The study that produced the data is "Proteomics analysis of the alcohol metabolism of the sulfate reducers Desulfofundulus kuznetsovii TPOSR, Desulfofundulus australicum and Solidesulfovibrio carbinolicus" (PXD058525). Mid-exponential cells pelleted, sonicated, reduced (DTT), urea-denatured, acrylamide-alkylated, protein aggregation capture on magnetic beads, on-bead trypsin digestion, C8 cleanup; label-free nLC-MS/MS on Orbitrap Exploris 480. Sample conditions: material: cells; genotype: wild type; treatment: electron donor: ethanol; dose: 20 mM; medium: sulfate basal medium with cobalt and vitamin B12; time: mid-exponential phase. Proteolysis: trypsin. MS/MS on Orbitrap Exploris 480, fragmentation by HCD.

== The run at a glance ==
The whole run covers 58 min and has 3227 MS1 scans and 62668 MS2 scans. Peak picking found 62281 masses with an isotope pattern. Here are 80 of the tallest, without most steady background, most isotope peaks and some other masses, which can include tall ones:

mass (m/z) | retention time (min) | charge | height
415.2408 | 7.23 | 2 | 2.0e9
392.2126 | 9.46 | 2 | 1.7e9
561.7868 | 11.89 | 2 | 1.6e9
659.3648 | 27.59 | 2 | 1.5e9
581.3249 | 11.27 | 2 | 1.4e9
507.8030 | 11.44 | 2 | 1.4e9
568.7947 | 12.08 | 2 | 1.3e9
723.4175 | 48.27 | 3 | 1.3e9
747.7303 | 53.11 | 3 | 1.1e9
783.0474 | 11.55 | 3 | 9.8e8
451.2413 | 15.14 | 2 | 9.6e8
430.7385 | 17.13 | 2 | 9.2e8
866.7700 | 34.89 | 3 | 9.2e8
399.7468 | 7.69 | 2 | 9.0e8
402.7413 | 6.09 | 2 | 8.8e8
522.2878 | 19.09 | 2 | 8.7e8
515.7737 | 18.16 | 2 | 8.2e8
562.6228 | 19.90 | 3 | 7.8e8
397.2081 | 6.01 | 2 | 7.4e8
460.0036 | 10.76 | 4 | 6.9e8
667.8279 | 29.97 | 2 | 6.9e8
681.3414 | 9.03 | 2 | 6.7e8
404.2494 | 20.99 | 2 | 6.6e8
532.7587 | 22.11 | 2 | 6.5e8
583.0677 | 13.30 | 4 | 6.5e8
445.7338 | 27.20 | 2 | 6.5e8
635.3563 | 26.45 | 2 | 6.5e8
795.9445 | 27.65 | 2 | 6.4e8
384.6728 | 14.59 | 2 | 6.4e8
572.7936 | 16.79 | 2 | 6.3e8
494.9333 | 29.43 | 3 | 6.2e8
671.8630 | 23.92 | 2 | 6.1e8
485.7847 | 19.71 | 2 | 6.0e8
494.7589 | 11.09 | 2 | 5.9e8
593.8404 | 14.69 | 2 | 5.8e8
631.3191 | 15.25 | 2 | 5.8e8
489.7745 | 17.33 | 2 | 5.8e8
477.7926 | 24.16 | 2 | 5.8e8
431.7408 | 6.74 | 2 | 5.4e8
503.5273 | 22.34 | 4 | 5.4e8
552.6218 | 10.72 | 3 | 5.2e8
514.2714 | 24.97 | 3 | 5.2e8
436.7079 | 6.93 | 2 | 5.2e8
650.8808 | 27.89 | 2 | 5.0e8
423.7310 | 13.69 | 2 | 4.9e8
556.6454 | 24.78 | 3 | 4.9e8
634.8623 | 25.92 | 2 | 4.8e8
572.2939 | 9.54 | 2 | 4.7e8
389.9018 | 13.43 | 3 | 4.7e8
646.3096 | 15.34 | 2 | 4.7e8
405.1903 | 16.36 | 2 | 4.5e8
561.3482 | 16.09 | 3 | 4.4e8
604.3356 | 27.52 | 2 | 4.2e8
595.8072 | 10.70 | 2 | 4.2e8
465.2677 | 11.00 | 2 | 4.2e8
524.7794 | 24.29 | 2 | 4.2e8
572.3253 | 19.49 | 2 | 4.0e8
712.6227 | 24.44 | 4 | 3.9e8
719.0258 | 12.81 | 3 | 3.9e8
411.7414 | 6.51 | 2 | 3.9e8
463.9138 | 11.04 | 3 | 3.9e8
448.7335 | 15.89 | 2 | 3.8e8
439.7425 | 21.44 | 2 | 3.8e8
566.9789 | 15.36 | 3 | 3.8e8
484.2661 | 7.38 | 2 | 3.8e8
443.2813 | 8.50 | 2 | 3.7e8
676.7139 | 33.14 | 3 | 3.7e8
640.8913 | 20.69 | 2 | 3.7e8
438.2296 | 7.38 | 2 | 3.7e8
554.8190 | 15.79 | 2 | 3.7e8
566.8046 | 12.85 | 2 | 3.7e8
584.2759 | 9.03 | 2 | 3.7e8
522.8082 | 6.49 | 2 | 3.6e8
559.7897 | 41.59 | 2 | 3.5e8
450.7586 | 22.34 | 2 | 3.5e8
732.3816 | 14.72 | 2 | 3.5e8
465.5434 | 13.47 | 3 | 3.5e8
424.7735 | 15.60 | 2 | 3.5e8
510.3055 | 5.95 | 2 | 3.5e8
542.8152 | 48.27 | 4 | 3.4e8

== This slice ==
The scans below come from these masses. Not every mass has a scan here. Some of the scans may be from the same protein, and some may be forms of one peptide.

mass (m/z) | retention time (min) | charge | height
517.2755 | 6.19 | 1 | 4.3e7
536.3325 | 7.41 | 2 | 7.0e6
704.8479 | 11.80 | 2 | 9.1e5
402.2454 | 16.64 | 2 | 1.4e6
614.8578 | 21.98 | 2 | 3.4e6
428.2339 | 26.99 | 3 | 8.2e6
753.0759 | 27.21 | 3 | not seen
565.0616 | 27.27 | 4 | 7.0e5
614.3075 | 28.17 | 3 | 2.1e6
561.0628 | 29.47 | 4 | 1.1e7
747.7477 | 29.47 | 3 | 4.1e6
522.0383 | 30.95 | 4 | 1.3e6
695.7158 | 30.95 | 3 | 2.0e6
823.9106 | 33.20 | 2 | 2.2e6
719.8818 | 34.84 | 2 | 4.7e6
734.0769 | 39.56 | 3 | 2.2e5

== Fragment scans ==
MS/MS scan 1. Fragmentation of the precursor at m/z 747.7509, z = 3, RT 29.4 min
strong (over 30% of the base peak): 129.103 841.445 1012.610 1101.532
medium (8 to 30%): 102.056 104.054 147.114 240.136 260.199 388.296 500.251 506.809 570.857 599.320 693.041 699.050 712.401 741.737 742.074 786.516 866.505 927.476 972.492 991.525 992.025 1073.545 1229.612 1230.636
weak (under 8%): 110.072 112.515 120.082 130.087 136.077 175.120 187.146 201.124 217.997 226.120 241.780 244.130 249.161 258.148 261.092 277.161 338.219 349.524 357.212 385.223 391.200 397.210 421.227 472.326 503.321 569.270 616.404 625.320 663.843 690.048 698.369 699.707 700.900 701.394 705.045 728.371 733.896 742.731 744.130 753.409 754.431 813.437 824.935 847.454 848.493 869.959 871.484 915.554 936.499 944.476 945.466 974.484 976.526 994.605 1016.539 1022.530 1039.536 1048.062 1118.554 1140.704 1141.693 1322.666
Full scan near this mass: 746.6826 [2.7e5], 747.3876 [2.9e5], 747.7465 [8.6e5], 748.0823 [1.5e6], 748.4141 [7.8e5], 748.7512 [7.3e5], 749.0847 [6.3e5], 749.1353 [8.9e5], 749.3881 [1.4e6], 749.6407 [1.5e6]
Peaks accounted for: Imm-E at 102.06, Imm-M at 104.05, y1-H2O at 129.10, y1-NH3 at 130.09, y1 at 147.11, internal EK-H2O at 240.14, internal DK at 244.13, internal EK at 258.15, y2 at 260.20, internal EM at 261.09, b3 at 385.22, y3 at 388.30, internal PEGL at 397.21, b7²⁺ at 421.23, b4 at 500.25, y4 at 503.32, y9²⁺ at 506.81, y10²⁺ at 570.86, b5 at 599.32, y5 at 616.40, internal PEGLID at 625.32, b11²⁺ at 663.84, y12²⁺ at 700.90, b6 at 712.40, b12²⁺ at 728.37, prec-H2O³⁺ at 741.74, prec-NH3³⁺ at 742.07, y7 at 786.52, b7 at 841.45, b15²⁺ at 869.96, y8 at 915.55, b16²⁺ at 927.48, b8 at 972.49, b17²⁺ at 991.53, b17²⁺ isotope at 992.03, y9-H2O at 994.61, y9 at 1012.61, b18²⁺ at 1048.06, b9 at 1101.53, y10 at 1140.70, b10 at 1229.61
Top candidate: RIDDVLEMEKPEGLIDKLK
Confidence: 0.99

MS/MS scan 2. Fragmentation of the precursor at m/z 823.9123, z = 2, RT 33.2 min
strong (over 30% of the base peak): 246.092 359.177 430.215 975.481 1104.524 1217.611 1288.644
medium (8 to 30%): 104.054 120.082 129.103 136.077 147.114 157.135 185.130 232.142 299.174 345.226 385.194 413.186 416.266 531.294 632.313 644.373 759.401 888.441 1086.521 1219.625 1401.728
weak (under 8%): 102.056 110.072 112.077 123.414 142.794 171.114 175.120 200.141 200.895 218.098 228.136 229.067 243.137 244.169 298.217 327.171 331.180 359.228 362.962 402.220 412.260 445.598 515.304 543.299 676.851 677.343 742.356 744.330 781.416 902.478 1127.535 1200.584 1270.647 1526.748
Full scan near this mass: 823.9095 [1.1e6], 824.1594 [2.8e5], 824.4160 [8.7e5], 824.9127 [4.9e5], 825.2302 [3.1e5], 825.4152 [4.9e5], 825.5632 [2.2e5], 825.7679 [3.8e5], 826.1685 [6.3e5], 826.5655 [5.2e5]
Peaks accounted for: Imm-E at 102.06, Imm-M at 104.05, internal LA-CO at 157.14, internal LG at 171.11, y1 at 175.12, internal LA at 185.13, internal NL-CO at 200.14, a2 at 218.10, internal NL at 228.14, b2-NH3 at 229.07, y2 at 232.14, internal LE at 243.14, b2 at 246.09, internal LAL at 298.22, internal NLA at 299.17, a3 at 331.18, y3 at 345.23, b3 at 359.18, a4 at 402.22, internal NLAL at 412.26, b4-NH3 at 413.19, y4 at 416.27, b4 at 430.22, a5 at 515.30, y5 at 531.29, b5 at 543.30, y6 at 644.37, b7-NH3 at 742.36, y7 at 759.40, y8 at 888.44, y9 at 975.48, y10-H2O at 1086.52, y10 at 1104.52, y11-NH3 at 1200.58, y11 at 1217.61, y12-H2O at 1270.65, y12 at 1288.64, y13 at 1401.73
Top candidate: MNLALESEDLDALGR
Confidence: 0.99

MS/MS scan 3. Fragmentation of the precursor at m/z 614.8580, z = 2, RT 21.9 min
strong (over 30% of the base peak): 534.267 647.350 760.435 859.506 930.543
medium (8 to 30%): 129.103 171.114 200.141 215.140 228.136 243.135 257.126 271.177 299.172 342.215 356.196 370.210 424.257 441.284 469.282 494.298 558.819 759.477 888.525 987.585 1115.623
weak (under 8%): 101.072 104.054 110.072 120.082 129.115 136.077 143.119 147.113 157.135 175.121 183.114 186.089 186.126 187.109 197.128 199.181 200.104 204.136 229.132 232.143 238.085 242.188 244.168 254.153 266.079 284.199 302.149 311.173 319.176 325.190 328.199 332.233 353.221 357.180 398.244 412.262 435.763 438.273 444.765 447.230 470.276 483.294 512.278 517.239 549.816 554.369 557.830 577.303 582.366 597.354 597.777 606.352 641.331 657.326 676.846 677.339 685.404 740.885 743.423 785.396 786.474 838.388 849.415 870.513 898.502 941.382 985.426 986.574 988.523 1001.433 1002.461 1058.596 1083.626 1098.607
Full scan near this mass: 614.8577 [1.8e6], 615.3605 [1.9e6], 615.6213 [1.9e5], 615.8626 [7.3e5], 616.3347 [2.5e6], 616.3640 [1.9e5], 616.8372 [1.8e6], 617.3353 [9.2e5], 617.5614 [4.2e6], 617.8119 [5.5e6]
Peaks accounted for: Imm-Q at 101.07, Imm-R at 129.12, a2 at 143.12, b2 at 171.11, y1 at 175.12, internal GGA at 186.09, internal GAA at 200.10, a3 at 200.14, b3 at 228.14, y2 at 232.14, internal GGAA at 257.13, a4 at 271.18, internal AVL at 284.20, b4 at 299.17, y3-NH3 at 302.15, y3 at 319.18, a5 at 342.22, b5 at 370.21, a6 at 441.28, y4 at 447.23, b6 at 469.28, y5-NH3 at 517.24, y5 at 534.27, a7 at 554.37, b7 at 582.37, prec-NH3²⁺ at 606.35, y6 at 647.35, y7 at 760.44, y8 at 859.51, y9 at 930.54, y11 at 1058.60, y12-NH3 at 1098.61, y12 at 1115.62
Top candidate: LGGAAVLISQSGR
Confidence: 0.99

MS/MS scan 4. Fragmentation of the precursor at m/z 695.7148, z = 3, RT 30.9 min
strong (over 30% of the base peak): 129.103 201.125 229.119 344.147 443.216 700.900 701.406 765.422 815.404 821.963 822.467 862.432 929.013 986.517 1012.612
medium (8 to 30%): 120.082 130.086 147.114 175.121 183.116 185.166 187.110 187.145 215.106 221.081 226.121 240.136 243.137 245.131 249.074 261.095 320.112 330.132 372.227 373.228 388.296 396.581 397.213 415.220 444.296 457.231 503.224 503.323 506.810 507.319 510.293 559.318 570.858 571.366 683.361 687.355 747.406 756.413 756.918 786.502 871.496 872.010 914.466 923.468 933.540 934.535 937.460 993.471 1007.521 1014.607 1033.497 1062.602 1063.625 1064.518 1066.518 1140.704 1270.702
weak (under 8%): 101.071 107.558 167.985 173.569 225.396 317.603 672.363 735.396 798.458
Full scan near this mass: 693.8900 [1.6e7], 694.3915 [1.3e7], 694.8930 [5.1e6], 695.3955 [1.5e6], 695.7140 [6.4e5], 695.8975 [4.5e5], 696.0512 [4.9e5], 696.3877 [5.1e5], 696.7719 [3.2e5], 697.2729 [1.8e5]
Relative to scan 1, the neutral mass is about 156.11 Da lighter. Recurring here: that scan's y1, y3, y4, y9, y9²⁺, y10, y10²⁺ and y12²⁺. Shifted by that mass: scan 1's b3 to 229.12 (b2 here), b4 to 344.15 (b3 here), b5 to 443.22 (b4 here).
Peaks accounted for: y1-H2O at 129.10, y1-NH3 at 130.09, y1 at 147.11, internal DV-CO at 187.11, a2 at 201.13, internal DV at 215.11, b2 at 229.12, internal LE at 243.14, internal DDV at 330.13, b3 at 344.15, y3 at 388.30, internal PEGL at 397.21, a4 at 415.22, b4 at 443.22, internal DVLE at 457.23, internal LEME at 503.22, y4 at 503.32, y9²⁺ at 506.81, internal PEGLI at 510.29, y10²⁺ at 570.86, y12²⁺ at 700.90, y12²⁺ isotope at 701.41, y13-H2O²⁺ at 756.41, y13-NH3²⁺ at 756.92, y13²⁺ at 765.42, y14²⁺ at 821.96, y14²⁺ isotope at 822.47, y15²⁺ at 871.50, y16²⁺ at 929.01, y17²⁺ at 986.52, y9 at 1012.61, y10 at 1140.70
Top candidate: IDDVLEMEKPEGLIDKLK
Confidence: 0.99

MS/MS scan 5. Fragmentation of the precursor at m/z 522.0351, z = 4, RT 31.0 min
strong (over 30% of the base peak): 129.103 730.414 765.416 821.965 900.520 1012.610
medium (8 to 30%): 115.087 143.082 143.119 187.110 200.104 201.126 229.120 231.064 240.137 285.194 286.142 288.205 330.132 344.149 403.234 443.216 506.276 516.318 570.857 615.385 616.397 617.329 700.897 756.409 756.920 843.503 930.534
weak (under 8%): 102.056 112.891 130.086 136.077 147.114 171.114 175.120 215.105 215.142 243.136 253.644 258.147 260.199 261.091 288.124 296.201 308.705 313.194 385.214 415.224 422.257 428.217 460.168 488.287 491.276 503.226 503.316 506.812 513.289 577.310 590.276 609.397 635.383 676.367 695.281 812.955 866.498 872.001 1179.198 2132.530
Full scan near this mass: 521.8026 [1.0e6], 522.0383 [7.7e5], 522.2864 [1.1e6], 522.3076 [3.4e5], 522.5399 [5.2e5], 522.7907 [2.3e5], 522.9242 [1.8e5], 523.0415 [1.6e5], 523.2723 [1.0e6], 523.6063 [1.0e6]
The same neutral mass as scan 4, in a different charge state and at about the same time. Shared peaks include that scan's y1, y4, y9, y9²⁺, y10²⁺, y12²⁺, y13²⁺ and y14²⁺.
Peaks accounted for: Imm-E at 102.06, y1-H2O at 129.10, y1-NH3 at 130.09, y1 at 147.11, a2 at 201.13, b2 at 229.12, y2 at 260.20, y5²⁺ at 308.71, internal DDV at 330.13, b3 at 344.15, a4 at 415.22, b4 at 443.22, y4 at 503.32, y9²⁺ at 506.81, y10²⁺ at 570.86, y5 at 616.40, y11²⁺ at 635.38, y12²⁺ at 700.90, y13-H2O²⁺ at 756.41, y13-NH3²⁺ at 756.92, y13²⁺ at 765.42, y14-H2O²⁺ at 812.96, y14²⁺ at 821.97, y9 at 1012.61
Top candidate: IDDVLEMEKPEGLIDKLK
Confidence: 0.99
Apparently also in the isolation window: AAGLDVLDLR, 2+, precursor 521.80. Ions: b2 at 143.08, y1 at 175.12, b3 at 200.10, y2 at 288.21, y3 at 403.23, b5 at 428.22, y4 at 516.32, y5 at 615.39, y6 at 730.41, y7 at 843.50, y8 at 900.52

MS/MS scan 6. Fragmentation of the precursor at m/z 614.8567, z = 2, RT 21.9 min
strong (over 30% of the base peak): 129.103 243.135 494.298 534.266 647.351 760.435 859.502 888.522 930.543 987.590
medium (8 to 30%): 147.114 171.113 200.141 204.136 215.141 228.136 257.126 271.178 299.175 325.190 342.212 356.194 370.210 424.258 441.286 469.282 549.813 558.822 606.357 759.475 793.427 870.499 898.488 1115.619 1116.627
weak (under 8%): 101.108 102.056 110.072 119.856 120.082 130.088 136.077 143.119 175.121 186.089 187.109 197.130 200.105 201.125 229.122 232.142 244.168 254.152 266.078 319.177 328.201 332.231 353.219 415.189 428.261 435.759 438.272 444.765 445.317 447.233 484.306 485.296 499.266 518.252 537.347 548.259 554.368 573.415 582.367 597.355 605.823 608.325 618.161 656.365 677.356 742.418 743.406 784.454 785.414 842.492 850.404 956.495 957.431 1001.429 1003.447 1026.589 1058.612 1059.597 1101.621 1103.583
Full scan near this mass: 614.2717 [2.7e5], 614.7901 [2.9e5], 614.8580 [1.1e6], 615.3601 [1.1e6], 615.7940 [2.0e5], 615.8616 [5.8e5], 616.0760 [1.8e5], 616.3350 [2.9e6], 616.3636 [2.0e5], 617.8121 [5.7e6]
The same precursor as scan 3 and at about the same time. Recurring here: scan 3's y4, y5, y6, y7, y8, y9, y11 and y12.
Peaks accounted for: a2 at 143.12, b2 at 171.11, y1 at 175.12, internal GGA at 186.09, internal GAA at 200.11, a3 at 200.14, b3 at 228.14, y2 at 232.14, internal GGAA at 257.13, a4 at 271.18, b4 at 299.18, y3 at 319.18, b5 at 370.21, a6 at 441.29, y4 at 447.23, b6 at 469.28, y5 at 534.27, y12-NH3²⁺ at 549.81, a7 at 554.37, b7 at 582.37, y6 at 647.35, y7-H2O at 742.42, y7-NH3 at 743.41, y7 at 760.44, y8-NH3 at 842.49, y8 at 859.50, y9 at 930.54, y11 at 1058.61, y12 at 1115.62, y12 isotope at 1116.63
Top candidate: LGGAAVLISQSGR
Confidence: 0.99

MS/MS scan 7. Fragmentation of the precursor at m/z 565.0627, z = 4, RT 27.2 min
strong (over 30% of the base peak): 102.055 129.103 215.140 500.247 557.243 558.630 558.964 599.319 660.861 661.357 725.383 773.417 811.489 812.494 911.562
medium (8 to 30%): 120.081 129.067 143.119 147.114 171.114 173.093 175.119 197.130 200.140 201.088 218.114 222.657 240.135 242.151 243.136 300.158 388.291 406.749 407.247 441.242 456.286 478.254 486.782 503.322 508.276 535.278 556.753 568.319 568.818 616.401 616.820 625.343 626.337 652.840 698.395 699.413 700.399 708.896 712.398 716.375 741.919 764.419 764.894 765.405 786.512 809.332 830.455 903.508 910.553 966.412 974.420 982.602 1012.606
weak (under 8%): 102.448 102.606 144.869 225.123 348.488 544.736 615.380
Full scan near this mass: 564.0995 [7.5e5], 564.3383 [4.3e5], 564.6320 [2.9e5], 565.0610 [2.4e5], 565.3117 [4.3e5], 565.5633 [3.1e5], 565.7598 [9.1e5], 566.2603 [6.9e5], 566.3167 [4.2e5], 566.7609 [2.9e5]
Relative to scan 1, the neutral mass is about 15.99 Da heavier. The peaks in common include that scan's b5, b6, y1, y3, y4, y5, y7 and y9. Moved by the same mass, divided by the ion's charge: scan 1's y12²⁺ to 708.90.
Peaks accounted for: Imm-E at 102.06, y1-H2O at 129.10, y1 at 147.11, b5²⁺ at 300.16, y3 at 388.29, b4 at 500.25, y4 at 503.32, b5 at 599.32, y5 at 616.40, y12²⁺ at 708.90, b6 at 712.40, y13-H2O²⁺ at 764.42, y13-NH3²⁺ at 764.89, y13²⁺ at 773.42, y7 at 786.51, y9 at 1012.61
Top candidate: RIDDVLEM(ox)EKPEGLIDKLK
Confidence: 0.99

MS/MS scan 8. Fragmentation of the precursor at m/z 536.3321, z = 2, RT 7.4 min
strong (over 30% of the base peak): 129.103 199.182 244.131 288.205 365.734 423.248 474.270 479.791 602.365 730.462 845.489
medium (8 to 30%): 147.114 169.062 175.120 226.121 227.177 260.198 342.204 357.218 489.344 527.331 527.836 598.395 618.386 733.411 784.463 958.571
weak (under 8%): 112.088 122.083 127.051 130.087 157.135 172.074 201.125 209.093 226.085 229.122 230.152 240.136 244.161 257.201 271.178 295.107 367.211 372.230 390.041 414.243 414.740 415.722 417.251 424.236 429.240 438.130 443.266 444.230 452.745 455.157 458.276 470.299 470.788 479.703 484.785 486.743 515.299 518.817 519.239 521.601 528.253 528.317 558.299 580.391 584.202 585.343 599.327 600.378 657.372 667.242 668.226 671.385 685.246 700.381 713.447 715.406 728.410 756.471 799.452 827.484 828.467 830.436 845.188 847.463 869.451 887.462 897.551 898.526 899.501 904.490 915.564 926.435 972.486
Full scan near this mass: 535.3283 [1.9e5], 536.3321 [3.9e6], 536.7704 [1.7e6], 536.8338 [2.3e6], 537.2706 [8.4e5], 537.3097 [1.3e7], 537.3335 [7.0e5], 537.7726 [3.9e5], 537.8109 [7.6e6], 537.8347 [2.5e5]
Peaks accounted for: Imm-R-NH3 at 112.09, y1 at 175.12, a2 at 199.18, internal LD-CO at 201.13, b2 at 227.18, internal LD at 229.12, internal DK at 244.13, internal KK at 257.20, y2-NH3 at 271.18, y2 at 288.21, b3 at 342.20, y6-NH3²⁺ at 357.22, y6²⁺ at 365.73, y7-H2O²⁺ at 414.24, y7-NH3²⁺ at 414.74, y3 at 417.25, y7²⁺ at 423.25, internal KKGE at 443.27, b4 at 470.30, y8-H2O²⁺ at 470.79, y4 at 474.27, y8²⁺ at 479.79, prec-H2O²⁺ at 527.33, prec-H2O²⁺ isotope at 527.84, b5-H2O at 580.39, y5-NH3 at 585.34, b5 at 598.40, y5 at 602.37, y6 at 730.46, b7 at 784.46, y7-H2O at 827.48, y7-NH3 at 828.47, y7 at 845.49, b8 at 897.55, y8 at 958.57
Top candidate: LLDKKGELR
Confidence: 0.99

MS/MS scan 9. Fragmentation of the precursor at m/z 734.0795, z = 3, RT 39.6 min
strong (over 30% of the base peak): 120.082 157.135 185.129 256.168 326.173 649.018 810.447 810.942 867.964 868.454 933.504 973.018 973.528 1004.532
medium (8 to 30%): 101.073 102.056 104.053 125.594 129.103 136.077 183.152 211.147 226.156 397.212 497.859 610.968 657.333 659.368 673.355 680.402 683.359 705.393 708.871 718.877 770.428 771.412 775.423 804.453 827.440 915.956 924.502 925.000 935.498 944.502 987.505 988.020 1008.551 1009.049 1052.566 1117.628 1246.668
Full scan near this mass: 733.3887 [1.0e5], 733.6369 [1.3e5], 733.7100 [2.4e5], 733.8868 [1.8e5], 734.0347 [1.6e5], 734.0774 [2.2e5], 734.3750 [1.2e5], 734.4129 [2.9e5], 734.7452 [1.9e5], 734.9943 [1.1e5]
Peaks accounted for: Imm-E at 102.06, y1-H2O at 129.10, Imm-Y at 136.08, a2 at 157.14, b2 at 185.13, b3 at 256.17, internal PLD at 326.17, internal APLD at 397.21, y17³⁺ at 649.02, y6 at 705.39, y7 at 804.45, y14²⁺ at 810.45, y14²⁺ isotope at 810.94, y15²⁺ at 867.96, y16²⁺ at 924.50, y16²⁺ isotope at 925.00, y8 at 933.50, y17²⁺ at 973.02, y17²⁺ isotope at 973.53, y9-NH3 at 987.51, y9 at 1004.53, y18²⁺ at 1008.55, y18²⁺ isotope at 1009.05, y10 at 1117.63, y11 at 1246.67
Top candidate: IAAPLDPYLEIAEVTDRVSK
Confidence: 0.90

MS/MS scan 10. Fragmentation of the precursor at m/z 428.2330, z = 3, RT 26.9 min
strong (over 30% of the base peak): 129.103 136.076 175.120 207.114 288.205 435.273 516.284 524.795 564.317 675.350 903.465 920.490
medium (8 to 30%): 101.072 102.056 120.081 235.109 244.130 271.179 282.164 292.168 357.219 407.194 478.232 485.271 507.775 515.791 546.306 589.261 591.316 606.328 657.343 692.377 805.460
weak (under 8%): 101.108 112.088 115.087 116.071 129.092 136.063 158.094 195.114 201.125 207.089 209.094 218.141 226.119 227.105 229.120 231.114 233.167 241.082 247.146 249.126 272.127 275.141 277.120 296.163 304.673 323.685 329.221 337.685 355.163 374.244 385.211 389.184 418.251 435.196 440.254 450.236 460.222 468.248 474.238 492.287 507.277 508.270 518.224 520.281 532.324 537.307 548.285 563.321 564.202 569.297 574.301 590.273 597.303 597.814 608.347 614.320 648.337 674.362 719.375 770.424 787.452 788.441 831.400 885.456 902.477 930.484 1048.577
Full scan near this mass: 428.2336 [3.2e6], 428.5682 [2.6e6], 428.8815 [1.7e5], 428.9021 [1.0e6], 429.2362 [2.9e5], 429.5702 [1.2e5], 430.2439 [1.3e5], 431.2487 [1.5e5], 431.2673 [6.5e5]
Peaks accounted for: Imm-Q at 101.07, Imm-K at 101.11, Imm-E at 102.06, Imm-R-NH3 at 112.09, Imm-F at 120.08, Imm-Y at 136.08, y1-NH3 at 158.09, y1 at 175.12, internal DL-CO at 201.13, a2 at 207.11, y3²⁺ at 218.14, internal DL at 229.12, b2 at 235.11, internal KD at 244.13, internal EF-CO at 249.13, y2-NH3 at 271.18, internal EF at 277.12, y2 at 288.21, internal YK at 292.17, b5²⁺ at 296.16, y5-H2O²⁺ at 337.69, internal YKD at 407.19, y3-NH3 at 418.25, y3 at 435.27, a4 at 450.24, b4-H2O at 460.22, b4 at 478.23, internal KDLQ at 485.27, y8-H2O²⁺ at 515.79, y8-NH3²⁺ at 516.28, internal YKDL at 520.28, y8²⁺ at 524.80, y4-H2O at 546.31, a5 at 563.32, y4 at 564.32, b5 at 591.32, y9-NH3²⁺ at 597.81, y9²⁺ at 606.33, y5-H2O at 674.36, y5-NH3 at 675.35, y5 at 692.38, b6 at 719.38, y6-H2O at 787.45, y6-NH3 at 788.44, y6 at 805.46, b7-NH3 at 831.40, y7-H2O at 902.48, y7-NH3 at 903.47, y7 at 920.49, y8 at 1048.58
Top candidate: AYKDLQEFLR
Confidence: 0.99

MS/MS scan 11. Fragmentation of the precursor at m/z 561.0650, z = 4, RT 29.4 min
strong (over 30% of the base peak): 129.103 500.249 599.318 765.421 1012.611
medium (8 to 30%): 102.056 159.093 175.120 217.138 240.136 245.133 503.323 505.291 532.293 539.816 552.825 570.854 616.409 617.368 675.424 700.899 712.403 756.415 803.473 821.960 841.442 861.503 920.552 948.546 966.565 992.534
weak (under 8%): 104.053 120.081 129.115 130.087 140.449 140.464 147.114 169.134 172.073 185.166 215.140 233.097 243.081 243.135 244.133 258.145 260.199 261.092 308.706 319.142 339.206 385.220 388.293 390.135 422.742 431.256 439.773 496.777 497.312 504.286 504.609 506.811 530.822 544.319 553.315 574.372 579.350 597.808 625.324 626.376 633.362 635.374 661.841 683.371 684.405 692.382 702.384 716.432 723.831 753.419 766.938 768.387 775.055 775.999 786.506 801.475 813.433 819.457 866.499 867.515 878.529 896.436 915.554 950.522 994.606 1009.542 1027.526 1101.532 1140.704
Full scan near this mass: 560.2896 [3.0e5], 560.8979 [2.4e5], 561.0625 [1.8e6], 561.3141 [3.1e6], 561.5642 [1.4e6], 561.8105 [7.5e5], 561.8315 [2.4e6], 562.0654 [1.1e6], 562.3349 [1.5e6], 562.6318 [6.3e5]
The same neutral mass as scan 1, at another charge and at about the same time. The peaks in common include that scan's y5, y7, y8, y9, y9²⁺, y10, y10²⁺ and y12²⁺.
Peaks accounted for: Imm-E at 102.06, Imm-M at 104.05, y1-H2O at 129.10, a1 at 129.12, y1-NH3 at 130.09, y1 at 147.11, internal LE-CO at 215.14, internal EM-CO at 233.10, internal EK-H2O at 240.14, internal EM-H2O at 243.08, internal LE at 243.14, internal EK at 258.15, y2 at 260.20, internal EM at 261.09, y5²⁺ at 308.71, b3 at 385.22, y3 at 388.29, internal EME at 390.14, b4 at 500.25, y4 at 503.32, y9²⁺ at 506.81, y10²⁺ at 570.85, b5 at 599.32, y5 at 616.41, internal PEGLID at 625.32, y11-H2O²⁺ at 626.38, y11²⁺ at 635.37, a6 at 684.41, y12-NH3²⁺ at 692.38, y12²⁺ at 700.90, b6 at 712.40, y13-H2O²⁺ at 756.42, y13²⁺ at 765.42, y7 at 786.51, y14²⁺ at 821.96, b7 at 841.44, y8 at 915.55, y9-H2O at 994.61, y9 at 1012.61, b9 at 1101.53, y10 at 1140.70
Top candidate: RIDDVLEMEKPEGLIDKLK
Confidence: 0.99

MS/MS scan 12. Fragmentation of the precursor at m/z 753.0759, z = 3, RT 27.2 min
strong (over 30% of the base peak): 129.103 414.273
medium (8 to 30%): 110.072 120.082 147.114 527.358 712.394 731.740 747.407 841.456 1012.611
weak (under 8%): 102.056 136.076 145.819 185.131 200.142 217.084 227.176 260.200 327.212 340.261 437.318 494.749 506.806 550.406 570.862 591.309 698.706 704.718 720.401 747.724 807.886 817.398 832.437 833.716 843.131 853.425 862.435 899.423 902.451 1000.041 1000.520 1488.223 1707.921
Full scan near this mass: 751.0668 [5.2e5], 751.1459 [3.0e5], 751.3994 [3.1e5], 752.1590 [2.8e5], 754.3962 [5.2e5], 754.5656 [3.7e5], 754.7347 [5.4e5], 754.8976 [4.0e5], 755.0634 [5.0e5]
Same neutral mass as scan 7, at another charge and at about the same time. Shared peaks include that scan's b6, y1 and y9.
Peaks accounted for: Imm-E at 102.06, y1-H2O at 129.10, y1 at 147.11, y2 at 260.20, b8²⁺ at 494.75, y9²⁺ at 506.81, y10²⁺ at 570.86, b6 at 712.39, prec-NH3³⁺ at 747.41, b7 at 841.46, y9 at 1012.61
Top candidate: RIDDVLEM(ox)EKPEGLIDKLK
Confidence: 0.90

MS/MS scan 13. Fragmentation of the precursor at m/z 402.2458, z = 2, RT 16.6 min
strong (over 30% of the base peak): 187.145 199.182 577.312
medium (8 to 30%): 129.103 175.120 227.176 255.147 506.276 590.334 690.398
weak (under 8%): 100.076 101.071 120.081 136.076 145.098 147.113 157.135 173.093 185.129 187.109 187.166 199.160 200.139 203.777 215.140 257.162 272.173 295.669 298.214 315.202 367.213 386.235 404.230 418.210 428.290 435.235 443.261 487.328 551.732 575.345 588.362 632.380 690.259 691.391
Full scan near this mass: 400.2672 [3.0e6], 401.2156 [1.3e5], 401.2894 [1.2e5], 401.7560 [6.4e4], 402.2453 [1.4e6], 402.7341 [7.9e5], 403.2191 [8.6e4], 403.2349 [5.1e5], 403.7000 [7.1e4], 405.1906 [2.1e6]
Peaks accounted for: Imm-Y at 136.08, internal LA-CO at 157.14, y1 at 175.12, internal LA at 185.13, a2 at 199.18, b2 at 227.18, y2-NH3 at 255.15, y2 at 272.17, b3 at 298.21, y3-NH3 at 418.21, y3 at 435.24, y4 at 506.28, y5 at 577.31, y6 at 690.40
Top candidate: LLAAYPR
Confidence: 0.99

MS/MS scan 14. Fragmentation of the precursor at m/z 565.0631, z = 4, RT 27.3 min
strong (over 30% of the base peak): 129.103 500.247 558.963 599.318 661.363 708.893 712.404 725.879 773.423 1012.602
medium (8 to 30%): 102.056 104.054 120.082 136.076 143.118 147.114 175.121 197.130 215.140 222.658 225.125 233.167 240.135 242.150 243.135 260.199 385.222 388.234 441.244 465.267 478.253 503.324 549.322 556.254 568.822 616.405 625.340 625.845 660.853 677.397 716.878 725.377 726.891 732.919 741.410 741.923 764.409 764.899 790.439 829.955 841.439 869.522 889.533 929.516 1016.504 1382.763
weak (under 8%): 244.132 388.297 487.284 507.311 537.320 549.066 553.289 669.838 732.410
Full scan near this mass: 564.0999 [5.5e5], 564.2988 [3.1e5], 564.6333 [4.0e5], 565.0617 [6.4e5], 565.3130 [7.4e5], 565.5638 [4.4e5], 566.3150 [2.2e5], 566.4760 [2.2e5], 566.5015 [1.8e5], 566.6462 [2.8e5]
Same precursor as scan 7 and at about the same time. Recurring here: that scan's b6, y1, y3, y4, y5, y9, y12²⁺ and y13²⁺.
Peaks accounted for: Imm-E at 102.06, Imm-M at 104.05, y1-H2O at 129.10, y1 at 147.11, y2 at 260.20, b3 at 385.22, y3 at 388.30, b4 at 500.25, y4 at 503.32, prec-CH4SO⁴⁺ at 549.07, b5 at 599.32, y5 at 616.41, y12²⁺ at 708.89, b6 at 712.40, y13-H2O²⁺ at 764.41, y13-NH3²⁺ at 764.90, y13²⁺ at 773.42, y14²⁺ at 829.96, b7 at 841.44, y9 at 1012.60
Top candidate: RIDDVLEM(ox)EKPEGLIDKLK
Confidence: 0.99

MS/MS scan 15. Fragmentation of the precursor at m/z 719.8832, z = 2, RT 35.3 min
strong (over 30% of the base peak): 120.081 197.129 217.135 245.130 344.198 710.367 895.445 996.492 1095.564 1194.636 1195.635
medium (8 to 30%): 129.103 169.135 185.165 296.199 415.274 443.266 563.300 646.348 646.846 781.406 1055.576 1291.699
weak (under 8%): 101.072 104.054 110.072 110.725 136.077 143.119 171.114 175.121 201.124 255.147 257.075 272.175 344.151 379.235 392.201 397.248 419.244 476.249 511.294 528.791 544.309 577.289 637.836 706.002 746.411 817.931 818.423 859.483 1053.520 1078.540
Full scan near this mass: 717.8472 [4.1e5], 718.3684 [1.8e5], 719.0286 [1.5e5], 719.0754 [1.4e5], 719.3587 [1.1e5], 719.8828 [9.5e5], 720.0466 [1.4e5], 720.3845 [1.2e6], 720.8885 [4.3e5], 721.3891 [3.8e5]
Peaks accounted for: Imm-F at 120.08, internal PV-CO at 169.14, y1 at 175.12, internal PV at 197.13, internal VT at 201.12, a2 at 217.14, b2 at 245.13, y2-NH3 at 255.15, y2 at 272.18, internal PVV at 296.20, b3 at 344.20, internal PVVT at 397.25, a4 at 415.27, y3 at 419.24, b4 at 443.27, internal PVVTN at 511.29, b5 at 544.31, y5 at 563.30, y12-NH3²⁺ at 637.84, y12²⁺ at 646.35, y6 at 710.37, y7 at 781.41, y8 at 895.45, y9 at 996.49, y10-NH3 at 1078.54, y10 at 1095.56, y11 at 1194.64, y11 isotope at 1195.64, y12 at 1291.70
Top candidate: FPVVTNAFGSFPR
Confidence: 0.99

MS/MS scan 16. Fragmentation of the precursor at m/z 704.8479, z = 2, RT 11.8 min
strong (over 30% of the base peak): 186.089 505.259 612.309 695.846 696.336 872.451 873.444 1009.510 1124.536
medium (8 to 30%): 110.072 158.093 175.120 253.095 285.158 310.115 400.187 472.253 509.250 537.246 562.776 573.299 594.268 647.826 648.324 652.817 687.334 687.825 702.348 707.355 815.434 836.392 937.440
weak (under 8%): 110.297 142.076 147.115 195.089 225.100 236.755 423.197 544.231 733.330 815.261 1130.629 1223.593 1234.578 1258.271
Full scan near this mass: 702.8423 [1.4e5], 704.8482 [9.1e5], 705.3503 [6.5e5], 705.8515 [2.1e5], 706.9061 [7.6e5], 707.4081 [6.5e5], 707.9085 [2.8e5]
Peaks accounted for: Imm-H at 110.07, a2 at 158.09, y1 at 175.12, b2 at 186.09, internal HG at 195.09, internal DH-CO at 225.10, internal DH at 253.10, b3 at 285.16, internal DHG at 310.12, b4 at 400.19, y4 at 472.25, y9²⁺ at 505.26, a5 at 509.25, b5 at 537.25, y10²⁺ at 562.78, y5 at 573.30, b6 at 594.27, y11²⁺ at 612.31, y12²⁺ at 647.83, y12²⁺ isotope at 648.32, prec-H2O²⁺ at 695.85, prec-NH3²⁺ at 696.34, y6 at 702.35, b7 at 707.36, y7 at 815.43, b8 at 836.39, y8 at 872.45, b9 at 937.44, y9 at 1009.51, y10 at 1124.54, y11 at 1223.59, b12 at 1234.58
Top candidate: NAVDHGLETPAER
Confidence: 0.99

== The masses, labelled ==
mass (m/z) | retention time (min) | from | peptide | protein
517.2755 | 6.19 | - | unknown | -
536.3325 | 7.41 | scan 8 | LLDKKGELR | Menaquinone biosynthesis decarboxylase (A0A4P6HLL4)
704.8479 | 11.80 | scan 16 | NAVDHGLETPAER | histidine kinase (A0A4P6HLQ6)
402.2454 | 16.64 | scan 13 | LLAAYPR | histidine kinase (A0A4P6HLQ6)
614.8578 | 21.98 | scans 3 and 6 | LGGAAVLISQSGR | histidine kinase (A0A4P6HLQ6)
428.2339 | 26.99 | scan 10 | AYKDLQEFLR | Menaquinone biosynthesis decarboxylase (A0A4P6HLL4)
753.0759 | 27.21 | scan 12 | RIDDVLEM(ox)EKPEGLIDKLK | Menaquinone biosynthesis decarboxylase (A0A4P6HLL4)
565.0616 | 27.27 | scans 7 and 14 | RIDDVLEM(ox)EKPEGLIDKLK | Menaquinone biosynthesis decarboxylase (A0A4P6HLL4)
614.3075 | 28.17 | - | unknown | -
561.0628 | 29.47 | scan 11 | RIDDVLEMEKPEGLIDKLK | Menaquinone biosynthesis decarboxylase (A0A4P6HLL4)
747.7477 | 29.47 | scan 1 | RIDDVLEMEKPEGLIDKLK | Menaquinone biosynthesis decarboxylase (A0A4P6HLL4)
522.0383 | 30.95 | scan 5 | IDDVLEMEKPEGLIDKLK | Menaquinone biosynthesis decarboxylase (A0A4P6HLL4)
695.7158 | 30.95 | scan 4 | IDDVLEMEKPEGLIDKLK | Menaquinone biosynthesis decarboxylase (A0A4P6HLL4)
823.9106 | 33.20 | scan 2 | MNLALESEDLDALGR | Menaquinone biosynthesis decarboxylase (A0A4P6HLL4)
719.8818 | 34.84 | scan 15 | FPVVTNAFGSFPR | Menaquinone biosynthesis decarboxylase (A0A4P6HLL4)
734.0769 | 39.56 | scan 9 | IAAPLDPYLEIAEVTDRVSK | Menaquinone biosynthesis decarboxylase (A0A4P6HLL4)

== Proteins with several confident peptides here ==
- Scans 1, 2, 4, 5, 7, 8, 9, 10, 11, 12, 14 and 15: 7 peptides of Menaquinone biosynthesis decarboxylase (C3Y92_10255, A0A4P6HLL4, Solidesulfovibrio carbinolicus). These scans cover residues 2-20, 22-41 and 57-103 of its 481 residues.
- Scans 3, 6, 13 and 16: 3 peptides of histidine kinase (C3Y92_13130, A0A4P6HLQ6, Solidesulfovibrio carbinolicus). These scans cover residues 882-888, 931-943 and 1039-1051 of its 1066 residues.